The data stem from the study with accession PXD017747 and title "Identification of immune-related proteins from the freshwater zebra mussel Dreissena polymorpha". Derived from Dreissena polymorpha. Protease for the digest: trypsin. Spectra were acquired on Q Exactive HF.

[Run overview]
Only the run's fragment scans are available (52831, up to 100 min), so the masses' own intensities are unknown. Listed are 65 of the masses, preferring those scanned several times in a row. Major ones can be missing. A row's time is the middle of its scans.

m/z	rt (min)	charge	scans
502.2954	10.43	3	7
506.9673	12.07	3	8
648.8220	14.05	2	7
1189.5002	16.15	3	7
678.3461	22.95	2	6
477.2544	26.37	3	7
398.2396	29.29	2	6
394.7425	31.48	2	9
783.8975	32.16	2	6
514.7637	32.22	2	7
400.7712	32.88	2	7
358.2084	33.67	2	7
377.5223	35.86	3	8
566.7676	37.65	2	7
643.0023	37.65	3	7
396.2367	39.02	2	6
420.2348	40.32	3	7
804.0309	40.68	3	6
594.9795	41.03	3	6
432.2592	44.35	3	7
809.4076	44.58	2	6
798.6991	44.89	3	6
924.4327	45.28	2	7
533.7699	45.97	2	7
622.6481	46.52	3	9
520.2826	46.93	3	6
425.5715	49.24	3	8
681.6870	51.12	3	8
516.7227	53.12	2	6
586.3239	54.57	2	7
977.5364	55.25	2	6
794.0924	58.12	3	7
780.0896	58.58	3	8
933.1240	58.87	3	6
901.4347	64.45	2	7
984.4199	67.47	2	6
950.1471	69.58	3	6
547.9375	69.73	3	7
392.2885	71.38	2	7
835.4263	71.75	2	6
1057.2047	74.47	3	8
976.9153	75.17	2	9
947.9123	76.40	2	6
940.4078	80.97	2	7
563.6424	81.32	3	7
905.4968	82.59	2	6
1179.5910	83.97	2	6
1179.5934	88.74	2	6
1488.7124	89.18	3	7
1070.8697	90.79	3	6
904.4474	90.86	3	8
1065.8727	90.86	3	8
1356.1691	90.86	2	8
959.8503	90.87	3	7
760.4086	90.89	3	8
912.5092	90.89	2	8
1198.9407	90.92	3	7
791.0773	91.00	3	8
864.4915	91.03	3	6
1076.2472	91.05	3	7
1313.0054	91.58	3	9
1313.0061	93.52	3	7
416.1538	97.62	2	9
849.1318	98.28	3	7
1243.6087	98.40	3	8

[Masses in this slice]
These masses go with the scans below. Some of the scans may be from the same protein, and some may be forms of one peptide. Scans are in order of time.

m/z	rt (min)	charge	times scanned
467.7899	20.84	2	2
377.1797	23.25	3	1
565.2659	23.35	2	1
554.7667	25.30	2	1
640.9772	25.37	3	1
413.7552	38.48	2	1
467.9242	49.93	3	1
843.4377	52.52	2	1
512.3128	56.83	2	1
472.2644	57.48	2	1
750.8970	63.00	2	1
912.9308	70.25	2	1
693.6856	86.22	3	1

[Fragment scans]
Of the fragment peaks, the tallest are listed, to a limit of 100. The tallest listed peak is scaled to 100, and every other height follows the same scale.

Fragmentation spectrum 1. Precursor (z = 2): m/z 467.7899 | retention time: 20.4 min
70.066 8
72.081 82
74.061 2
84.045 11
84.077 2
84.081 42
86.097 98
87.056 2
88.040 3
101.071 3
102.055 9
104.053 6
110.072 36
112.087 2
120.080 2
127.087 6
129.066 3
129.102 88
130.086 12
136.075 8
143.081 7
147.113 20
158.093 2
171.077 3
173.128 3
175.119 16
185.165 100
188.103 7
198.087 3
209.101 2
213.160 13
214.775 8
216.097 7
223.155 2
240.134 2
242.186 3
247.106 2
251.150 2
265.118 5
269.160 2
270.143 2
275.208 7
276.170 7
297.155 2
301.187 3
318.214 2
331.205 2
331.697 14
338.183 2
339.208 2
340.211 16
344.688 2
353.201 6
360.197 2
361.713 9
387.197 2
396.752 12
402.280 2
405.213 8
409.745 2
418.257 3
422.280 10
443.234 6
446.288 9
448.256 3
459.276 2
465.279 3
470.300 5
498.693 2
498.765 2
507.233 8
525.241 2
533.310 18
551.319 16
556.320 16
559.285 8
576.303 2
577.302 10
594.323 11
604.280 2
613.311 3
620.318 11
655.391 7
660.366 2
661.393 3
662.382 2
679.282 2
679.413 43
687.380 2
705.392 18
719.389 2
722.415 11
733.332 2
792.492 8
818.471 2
Match: [+43.0058]-VIKEFKK (likely, 75%)
Identified fragments: 72.08 immonium V | 84.05 immonium E-H2O | 84.08 immonium K-NH3 | 86.10 immonium L/I | 102.06 immonium E | 120.08 immonium F | 129.10 y1-H2O | 130.09 y1-NH3 | 143.08 b1 | 147.11 y1 | 275.21 y2 | 331.21 y5-H2O(2+) | 331.70 y5-NH3(2+) | 340.21 y5(2+) | 396.75 y6(2+) | 405.21 int(KEF) | 422.28 y3 | 459.28 precursor-NH3(2+) | 533.31 y4-H2O | 551.32 y4 | 660.37 b5 | 662.38 y5-NH3 | 679.41 y5 | 792.49 y6

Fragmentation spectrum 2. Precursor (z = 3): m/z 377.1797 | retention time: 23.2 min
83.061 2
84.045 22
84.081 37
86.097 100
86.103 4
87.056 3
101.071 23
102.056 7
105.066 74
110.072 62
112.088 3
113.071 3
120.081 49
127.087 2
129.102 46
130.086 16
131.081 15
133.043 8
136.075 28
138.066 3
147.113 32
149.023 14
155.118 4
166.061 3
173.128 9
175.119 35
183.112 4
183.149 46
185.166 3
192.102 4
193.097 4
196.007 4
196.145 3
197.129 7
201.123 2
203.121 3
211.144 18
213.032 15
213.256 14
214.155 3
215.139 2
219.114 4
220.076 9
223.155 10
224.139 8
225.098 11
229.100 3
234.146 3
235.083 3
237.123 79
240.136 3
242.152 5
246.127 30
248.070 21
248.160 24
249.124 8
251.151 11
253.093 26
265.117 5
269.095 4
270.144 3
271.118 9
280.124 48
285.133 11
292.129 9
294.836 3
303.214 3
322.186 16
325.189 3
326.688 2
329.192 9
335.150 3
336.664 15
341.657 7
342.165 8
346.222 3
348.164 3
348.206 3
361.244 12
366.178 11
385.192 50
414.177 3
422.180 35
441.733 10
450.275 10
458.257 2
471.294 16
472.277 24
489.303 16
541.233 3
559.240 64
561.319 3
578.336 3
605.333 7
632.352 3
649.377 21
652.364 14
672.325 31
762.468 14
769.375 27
Match: SC[+57.0215]LPLHSC[+57.0215]R (near certain, 99%)
Identified fragments: 86.10 immonium L/I | 110.07 immonium H | 112.09 immonium R-NH3 | 133.04 immonium C(cam) | 175.12 y1 | 220.08 a2 | 248.07 b2 | 271.12 y4-H2O(2+) | 280.12 y4(2+) | 335.15 y2 | 336.66 y5(2+) | 348.21 int(PLH) | 385.19 y6(2+) | 422.18 y3 | 441.73 y7(2+) | 541.23 y4-H2O | 559.24 y4 | 672.33 y5 | 769.38 y6

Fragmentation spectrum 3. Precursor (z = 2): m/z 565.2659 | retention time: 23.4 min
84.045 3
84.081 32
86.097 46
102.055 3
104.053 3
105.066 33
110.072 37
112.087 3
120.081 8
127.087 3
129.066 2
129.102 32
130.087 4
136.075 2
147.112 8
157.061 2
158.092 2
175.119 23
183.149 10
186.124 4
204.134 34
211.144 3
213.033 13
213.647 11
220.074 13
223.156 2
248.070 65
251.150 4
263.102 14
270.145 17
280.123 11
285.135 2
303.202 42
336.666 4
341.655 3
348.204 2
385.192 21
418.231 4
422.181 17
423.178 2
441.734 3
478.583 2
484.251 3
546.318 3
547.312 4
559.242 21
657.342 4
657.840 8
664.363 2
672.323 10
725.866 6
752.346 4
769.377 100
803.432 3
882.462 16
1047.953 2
Same neutral mass as scan 2, in a different charge state and at about the same time. Recurring here: that scan's y3, y4, y4(2+), y5, y5(2+), y6, y6(2+) and y7(2+).
Match: SC[+57.0215]LPLHSC[+57.0215]R (near certain, 99%)
Identified fragments: 86.10 immonium L/I | 110.07 immonium H | 112.09 immonium R-NH3 | 158.09 y1-NH3 | 175.12 y1 | 183.15 int(LP-CO) | 211.14 int(LP) | 220.07 a2 | 223.16 int(LH-CO) | 248.07 b2 | 251.15 int(LH) | 280.12 y4(2+) | 336.67 y5(2+) | 348.20 int(PLH) | 385.19 y6(2+) | 422.18 y3 | 441.73 y7(2+) | 559.24 y4 | 672.32 y5 | 752.35 y6-NH3 | 769.38 y6 | 882.46 y7

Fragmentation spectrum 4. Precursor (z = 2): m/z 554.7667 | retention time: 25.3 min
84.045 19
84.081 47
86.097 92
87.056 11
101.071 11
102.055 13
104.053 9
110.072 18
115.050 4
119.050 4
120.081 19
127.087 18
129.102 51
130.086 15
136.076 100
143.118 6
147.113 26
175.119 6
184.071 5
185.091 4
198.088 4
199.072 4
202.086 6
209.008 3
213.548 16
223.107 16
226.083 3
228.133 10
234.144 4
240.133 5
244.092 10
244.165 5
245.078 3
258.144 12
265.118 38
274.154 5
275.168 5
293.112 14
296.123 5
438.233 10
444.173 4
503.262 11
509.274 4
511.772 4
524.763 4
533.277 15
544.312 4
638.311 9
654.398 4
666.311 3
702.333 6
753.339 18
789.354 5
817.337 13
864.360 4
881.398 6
Match: GGLNEEAYQK (near certain, 99%)
Identified fragments: 84.05 immonium E-H2O | 84.08 immonium K-NH3 | 86.10 immonium L/I | 87.06 a2 | 101.07 immonium Q | 102.06 immonium E | 115.05 b2 | 129.10 y1-H2O | 130.09 y1-NH3 | 136.08 immonium Y | 147.11 y1 | 226.08 int(NE-H2O) | 228.13 b3 | 244.09 int(NE) | 258.14 y2-NH3 | 275.17 y2 | 438.23 y3 | 444.17 int(NEEA) | 509.27 y4 | 638.31 y5 | 817.34 b8-NH3 | 864.36 y7-NH3 | 881.40 y7

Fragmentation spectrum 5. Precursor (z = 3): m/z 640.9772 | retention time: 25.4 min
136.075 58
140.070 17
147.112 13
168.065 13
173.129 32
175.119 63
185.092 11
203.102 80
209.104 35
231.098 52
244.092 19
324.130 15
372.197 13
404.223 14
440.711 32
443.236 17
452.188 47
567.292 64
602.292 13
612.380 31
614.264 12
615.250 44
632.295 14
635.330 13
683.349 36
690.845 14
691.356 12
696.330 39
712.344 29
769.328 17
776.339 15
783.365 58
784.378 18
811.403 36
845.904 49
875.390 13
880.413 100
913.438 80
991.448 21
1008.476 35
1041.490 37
Match: TETNRPVDQPSEYSAAR (likely, 75%)
Identified fragments: 136.08 immonium Y | 175.12 y1 | 185.09 int(PS) | 203.10 a2 | 231.10 b2 | 244.09 int(DQ) | 372.20 int(TNR) | 404.22 y4 | 440.71 y8(2+) | 567.29 y5 | 602.29 b5 | 696.33 y6 | 783.37 y7 | 845.90 y15(2+) | 880.41 y8 | 913.44 b8 | 991.45 y9-NH3 | 1008.48 y9 | 1041.49 b9

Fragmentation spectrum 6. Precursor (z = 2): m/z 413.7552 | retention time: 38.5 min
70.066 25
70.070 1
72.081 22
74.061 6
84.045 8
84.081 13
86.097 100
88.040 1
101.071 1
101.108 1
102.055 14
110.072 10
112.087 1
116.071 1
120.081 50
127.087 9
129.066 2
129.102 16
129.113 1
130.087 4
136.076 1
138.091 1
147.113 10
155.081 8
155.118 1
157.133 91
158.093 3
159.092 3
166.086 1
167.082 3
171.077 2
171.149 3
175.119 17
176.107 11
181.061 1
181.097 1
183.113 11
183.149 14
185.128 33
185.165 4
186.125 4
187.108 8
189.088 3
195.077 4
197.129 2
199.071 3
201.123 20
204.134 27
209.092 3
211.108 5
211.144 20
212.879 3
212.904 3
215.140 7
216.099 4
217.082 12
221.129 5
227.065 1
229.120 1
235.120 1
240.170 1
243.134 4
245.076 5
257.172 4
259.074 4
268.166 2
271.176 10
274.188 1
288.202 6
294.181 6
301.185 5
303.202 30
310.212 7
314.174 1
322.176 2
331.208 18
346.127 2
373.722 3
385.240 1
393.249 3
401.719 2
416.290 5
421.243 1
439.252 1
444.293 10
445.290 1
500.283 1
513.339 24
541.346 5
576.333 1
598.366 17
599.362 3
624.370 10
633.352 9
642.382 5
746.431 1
Match: ALEPIVGK (near certain, 99%)
Identified fragments: 70.07 immonium P | 72.08 immonium V | 84.05 immonium E-H2O | 84.08 immonium K-NH3 | 86.10 immonium L/I | 101.11 immonium K | 102.06 immonium E | 129.10 y1-H2O | 130.09 y1-NH3 | 147.11 y1 | 157.13 a2 | 183.15 int(PI-CO) | 185.13 b2 | 186.13 y2-H2O | 187.11 y2-NH3 | 204.13 y2 | 211.14 int(PI) | 215.14 int(LE-CO) | 243.13 int(LE) | 257.17 y5(2+) | 303.20 y3 | 310.21 int(PIV) | 314.17 b3 | 416.29 y4 | 439.25 int(EPIV) | 513.34 y5 | 624.37 y6-H2O | 642.38 y6

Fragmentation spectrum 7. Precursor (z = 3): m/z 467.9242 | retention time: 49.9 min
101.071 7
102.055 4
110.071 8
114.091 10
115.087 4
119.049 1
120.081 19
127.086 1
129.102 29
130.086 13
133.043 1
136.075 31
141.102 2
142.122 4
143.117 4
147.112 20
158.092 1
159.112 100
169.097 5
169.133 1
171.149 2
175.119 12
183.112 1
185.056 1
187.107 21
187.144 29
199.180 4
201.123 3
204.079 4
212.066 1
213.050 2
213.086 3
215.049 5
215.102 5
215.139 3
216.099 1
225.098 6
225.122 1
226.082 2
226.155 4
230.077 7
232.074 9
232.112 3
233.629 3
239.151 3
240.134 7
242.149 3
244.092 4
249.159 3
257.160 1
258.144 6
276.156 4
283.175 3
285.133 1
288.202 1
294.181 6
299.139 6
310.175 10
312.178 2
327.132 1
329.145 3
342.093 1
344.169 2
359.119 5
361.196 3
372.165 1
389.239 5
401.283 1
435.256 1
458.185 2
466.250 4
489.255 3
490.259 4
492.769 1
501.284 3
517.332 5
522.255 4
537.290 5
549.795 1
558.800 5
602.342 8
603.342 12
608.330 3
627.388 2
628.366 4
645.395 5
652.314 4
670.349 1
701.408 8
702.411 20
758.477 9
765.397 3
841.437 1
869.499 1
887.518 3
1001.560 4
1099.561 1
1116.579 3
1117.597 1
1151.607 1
Match: SVVDNELQKLEK (near certain, 99%)
Identified fragments: 101.07 immonium Q | 102.06 immonium E | 129.10 y1-H2O | 130.09 y1-NH3 | 147.11 y1 | 159.11 a2 | 169.10 b2-H2O | 187.11 b2 | 258.14 y2-H2O | 276.16 y2 | 329.15 int(VDN) | 359.12 int(DNE) | 389.24 y3 | 435.26 y7-H2O(2+) | 458.19 int(VDNE) | 492.77 y8-NH3(2+) | 501.28 y8(2+) | 517.33 y4 | 549.80 y9-H2O(2+) | 558.80 y9(2+) | 608.33 y10(2+) | 627.39 y5-H2O | 628.37 y5-NH3 | 645.40 y5 | 758.48 y6 | 869.50 y7-H2O | 887.52 y7 | 1001.56 y8 | 1099.56 y9-NH3 | 1116.58 y9

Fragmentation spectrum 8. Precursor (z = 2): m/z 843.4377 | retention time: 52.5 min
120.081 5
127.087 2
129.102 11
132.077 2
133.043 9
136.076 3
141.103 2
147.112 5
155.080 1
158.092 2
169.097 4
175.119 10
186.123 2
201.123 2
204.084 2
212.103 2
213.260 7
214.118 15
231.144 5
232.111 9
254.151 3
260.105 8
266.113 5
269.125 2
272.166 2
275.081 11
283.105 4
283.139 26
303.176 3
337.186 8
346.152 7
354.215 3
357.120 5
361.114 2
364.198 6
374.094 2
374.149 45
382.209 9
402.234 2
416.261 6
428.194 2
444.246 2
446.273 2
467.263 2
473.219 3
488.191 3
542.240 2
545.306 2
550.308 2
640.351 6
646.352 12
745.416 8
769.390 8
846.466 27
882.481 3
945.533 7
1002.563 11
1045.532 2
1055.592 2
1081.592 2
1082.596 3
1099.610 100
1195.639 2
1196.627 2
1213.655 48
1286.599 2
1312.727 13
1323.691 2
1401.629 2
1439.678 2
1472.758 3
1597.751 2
Match: VNC[+57.0215]VNPGVTVTELQR (near certain, 99%)
Identified fragments: 127.09 int(PG-CO) | 133.04 immonium C(cam) | 155.08 int(PG) | 158.09 y1-NH3 | 175.12 y1 | 186.12 a2 | 201.12 int(VT) | 212.10 int(NP) | 214.12 b2 | 232.11 int(C[+57.0215]V-CO) | 254.15 int(PGV) | 260.11 int(C[+57.0215]V) | 269.13 int(NPG) | 275.08 int(NC[+57.0215]) | 303.18 y2 | 346.15 a3 | 357.12 b3-NH3 | 374.15 b3 | 416.26 y3 | 473.22 b4 | 488.19 int(NC[+57.0215]VN) | 545.31 y4 | 550.31 y10(2+) | 646.35 y5 | 745.42 y6 | 846.47 y7 | 945.53 y8 | 1002.56 y9 | 1081.59 y10-H2O | 1082.60 y10-NH3 | 1099.61 y10 | 1195.64 y11-H2O | 1196.63 y11-NH3 | 1213.66 y11 | 1312.73 y12 | 1472.76 y13

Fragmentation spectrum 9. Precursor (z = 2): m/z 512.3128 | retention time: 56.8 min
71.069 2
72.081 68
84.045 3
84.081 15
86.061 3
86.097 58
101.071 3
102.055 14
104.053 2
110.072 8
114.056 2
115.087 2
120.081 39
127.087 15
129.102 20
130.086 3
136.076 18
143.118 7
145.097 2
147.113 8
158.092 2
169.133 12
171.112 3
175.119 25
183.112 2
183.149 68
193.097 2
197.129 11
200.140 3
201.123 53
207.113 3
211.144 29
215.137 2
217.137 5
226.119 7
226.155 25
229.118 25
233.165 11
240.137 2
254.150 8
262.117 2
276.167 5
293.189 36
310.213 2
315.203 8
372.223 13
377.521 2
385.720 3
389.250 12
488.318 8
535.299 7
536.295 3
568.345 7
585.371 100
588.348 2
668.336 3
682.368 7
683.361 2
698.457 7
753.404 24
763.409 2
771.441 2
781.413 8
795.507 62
Match: VEPLPVLTR (near certain, 99%)
Identified fragments: 72.08 immonium V | 84.05 immonium E-H2O | 86.10 immonium L/I | 102.06 immonium E | 158.09 y1-NH3 | 169.13 int(PV-CO) | 175.12 y1 | 183.15 int(PL-CO) | 197.13 int(PV) | 201.12 a2 | 211.14 int(PL) | 215.14 int(LT) | 229.12 b2 | 276.17 y2 | 293.19 y5(2+) | 310.21 int(LPV) | 372.22 y3-NH3 | 389.25 y3 | 488.32 y4 | 568.35 y5-NH3 | 585.37 y5 | 698.46 y6 | 795.51 y7

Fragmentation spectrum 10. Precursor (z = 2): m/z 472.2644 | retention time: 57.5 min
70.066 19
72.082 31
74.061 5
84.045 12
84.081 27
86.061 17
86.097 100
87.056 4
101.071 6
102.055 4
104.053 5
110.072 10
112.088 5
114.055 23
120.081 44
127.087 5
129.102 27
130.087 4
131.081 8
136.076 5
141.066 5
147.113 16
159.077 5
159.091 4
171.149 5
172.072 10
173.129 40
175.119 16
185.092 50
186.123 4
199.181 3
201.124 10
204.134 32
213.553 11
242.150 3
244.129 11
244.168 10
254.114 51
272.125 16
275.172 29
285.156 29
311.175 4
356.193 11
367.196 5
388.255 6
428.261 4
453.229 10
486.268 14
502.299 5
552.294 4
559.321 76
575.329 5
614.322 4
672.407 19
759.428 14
Match: [+42.0106]-AASIGNLAGK (near certain, 99%)
Identified fragments: 84.08 immonium K-NH3 | 86.06 a1 | 86.10 immonium L/I | 87.06 immonium N | 114.06 b1 | 129.10 y1-H2O | 130.09 y1-NH3 | 131.08 int(AS-CO) | 141.07 int(AS-H2O) | 147.11 y1 | 159.08 int(AS) | 172.07 int(GN) | 173.13 int(SI-CO) | 185.09 b2 | 186.12 y2-H2O | 201.12 int(SI) | 204.13 y2 | 242.15 int(LAG) | 244.13 a3 | 254.11 b3-H2O | 272.13 b3 | 275.17 y3 | 285.16 int(IGN) | 356.19 int(GNLA) | 367.20 b4-H2O | 388.26 y4 | 502.30 y5 | 559.32 y6 | 672.41 y7 | 759.43 y8
Another precursor seems to contribute: RISEQFTVMFR (3+), giving 175.12 y1 | 453.23 y3 | 486.27 b4 | 552.29 y4 | 614.32 b5

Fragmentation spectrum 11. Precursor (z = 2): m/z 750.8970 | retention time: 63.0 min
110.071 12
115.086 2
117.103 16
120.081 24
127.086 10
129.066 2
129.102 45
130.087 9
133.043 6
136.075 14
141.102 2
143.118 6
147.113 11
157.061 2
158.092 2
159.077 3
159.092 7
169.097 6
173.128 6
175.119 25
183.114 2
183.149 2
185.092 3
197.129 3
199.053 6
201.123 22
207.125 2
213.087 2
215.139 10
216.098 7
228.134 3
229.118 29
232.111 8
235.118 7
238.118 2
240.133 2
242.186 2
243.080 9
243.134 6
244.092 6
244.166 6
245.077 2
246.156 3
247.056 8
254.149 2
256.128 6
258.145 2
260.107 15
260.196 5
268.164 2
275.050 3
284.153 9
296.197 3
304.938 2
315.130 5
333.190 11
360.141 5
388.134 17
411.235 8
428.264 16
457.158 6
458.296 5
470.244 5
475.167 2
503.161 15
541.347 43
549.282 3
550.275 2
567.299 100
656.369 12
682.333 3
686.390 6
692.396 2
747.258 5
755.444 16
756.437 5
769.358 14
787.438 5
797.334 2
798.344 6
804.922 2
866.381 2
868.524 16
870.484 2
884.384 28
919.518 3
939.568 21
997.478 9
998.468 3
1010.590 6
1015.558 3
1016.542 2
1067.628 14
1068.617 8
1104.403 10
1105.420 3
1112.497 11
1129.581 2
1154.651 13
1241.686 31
Match: VC[+57.0215]SSGAALVDLPGVR (near certain, 99%)
Identified fragments: 133.04 immonium C(cam) | 158.09 y1-NH3 | 175.12 y1 | 216.10 int(SGA) | 232.11 a2 | 254.15 int(PGV) | 260.11 b2 | 268.16 int(LPG) | 411.24 y4-NH3 | 428.26 y4 | 541.35 y5 | 656.37 y6 | 755.44 y7 | 868.52 y8 | 939.57 y9 | 1010.59 y10 | 1067.63 y11 | 1154.65 y12 | 1241.69 y13

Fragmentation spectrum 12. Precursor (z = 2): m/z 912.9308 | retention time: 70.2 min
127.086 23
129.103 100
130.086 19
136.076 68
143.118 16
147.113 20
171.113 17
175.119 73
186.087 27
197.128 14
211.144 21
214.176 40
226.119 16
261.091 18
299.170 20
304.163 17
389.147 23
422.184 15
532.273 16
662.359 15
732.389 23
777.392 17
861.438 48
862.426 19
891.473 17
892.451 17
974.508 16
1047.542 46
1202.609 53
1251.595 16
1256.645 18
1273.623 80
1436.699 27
Match: MEQYANNLESLVEER (very likely, 90%)
Identified fragments: 136.08 immonium Y | 175.12 y1 | 186.09 int(AN) | 261.09 b2 | 304.16 y2 | 389.15 b3 | 532.27 y4 | 732.39 y6 | 861.44 y7 | 974.51 y8 | 1202.61 y10 | 1273.62 y11 | 1436.70 y12

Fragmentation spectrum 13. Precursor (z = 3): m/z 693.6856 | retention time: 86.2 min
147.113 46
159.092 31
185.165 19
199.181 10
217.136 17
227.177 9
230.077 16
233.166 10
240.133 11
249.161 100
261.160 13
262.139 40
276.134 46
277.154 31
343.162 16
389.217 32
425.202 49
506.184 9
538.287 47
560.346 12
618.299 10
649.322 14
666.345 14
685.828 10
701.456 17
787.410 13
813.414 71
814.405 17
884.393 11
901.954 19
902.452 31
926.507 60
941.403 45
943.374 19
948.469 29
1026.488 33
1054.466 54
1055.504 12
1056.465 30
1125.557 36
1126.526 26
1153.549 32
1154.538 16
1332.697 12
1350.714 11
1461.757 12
Match: LYNDLQDGLVIFQLYDK, carrying a sodium ion in place of a proton (+21.982 Da) at an undetermined site (very likely, 90%)
Identified fragments: 147.11 y1 | 230.08 int(ND) | 233.17 int(IF-CO) | 249.16 a2 | 261.16 int(IF) | 262.14 y2 | 276.13 int(FQ) | 277.15 b2 | 343.16 int(NDL) | 389.22 int(IFQ) | 425.20 y3 | 538.29 y4 | 649.32 y5-NH3 | 666.35 y5 | 787.41 y13(2+) | 813.41 y6 | 901.95 y15(2+) | 902.45 y15(2+) iso1 | 926.51 y7 | 941.40 b8 | 1026.49 a9 | 1054.47 b9 | 1125.56 a10 | 1153.55 b10 | 1332.70 y11

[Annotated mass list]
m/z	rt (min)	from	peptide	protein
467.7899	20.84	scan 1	[+43.0058]-VIKEFKK (uncertain)	Calponin-homology (CH) domain-containing protein (A0A9D4RUM4), if the peptide is right
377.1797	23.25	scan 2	SC[+57.0215]LPLHSC[+57.0215]R	Dynamin N-terminal domain-containing protein (A0A9D4DVC2)
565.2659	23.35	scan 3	SC[+57.0215]LPLHSC[+57.0215]R	Dynamin N-terminal domain-containing protein (A0A9D4DVC2)
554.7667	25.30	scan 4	GGLNEEAYQK	Ketoreductase domain-containing protein (A0A9D4CMH4)
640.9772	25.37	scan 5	TETNRPVDQPSEYSAAR (uncertain)	-
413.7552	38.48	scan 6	ALEPIVGK	Dynamin N-terminal domain-containing protein (A0A9D4DVC2)
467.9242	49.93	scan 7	SVVDNELQKLEK	Dynamin N-terminal domain-containing protein (A0A9D4DVC2)
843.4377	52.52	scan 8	VNC[+57.0215]VNPGVTVTELQR	Ketoreductase domain-containing protein (A0A9D4CMH4)
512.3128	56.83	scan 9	VEPLPVLTR	Dynamin N-terminal domain-containing protein (A0A9D4DVC2)
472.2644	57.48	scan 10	[+42.0106]-AASIGNLAGK	Ketoreductase domain-containing protein (A0A9D4CMH4)
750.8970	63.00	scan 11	VC[+57.0215]SSGAALVDLPGVR	Dynamin N-terminal domain-containing protein (A0A9D4DVC2)
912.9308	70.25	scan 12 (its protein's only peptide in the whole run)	MEQYANNLESLVEER	Guanylate cyclase (A0A9D4RGU3) (rests on one peptide)
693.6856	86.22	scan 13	LYNDLQDGLVIFQLYDK with a sodium ion in place of a proton (+21.982 Da) (unlocalised)	Calponin-homology (CH) domain-containing protein (A0A9D4RUM4)

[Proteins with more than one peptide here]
- Scans 2, 3, 6, 7, 9 and 11: 5 peptides of Dynamin N-terminal domain-containing protein (DPMN_169964, A0A9D4DVC2). These scans cover residues 28-36, 182-190, 247-261 and 402-421 of its 767 residues.
- Scans 4, 8 and 10: 3 peptides of Ketoreductase domain-containing protein (DPMN_054036, A0A9D4CMH4). These scans cover residues 2-11, 179-193 and 195-204 of its 256 residues.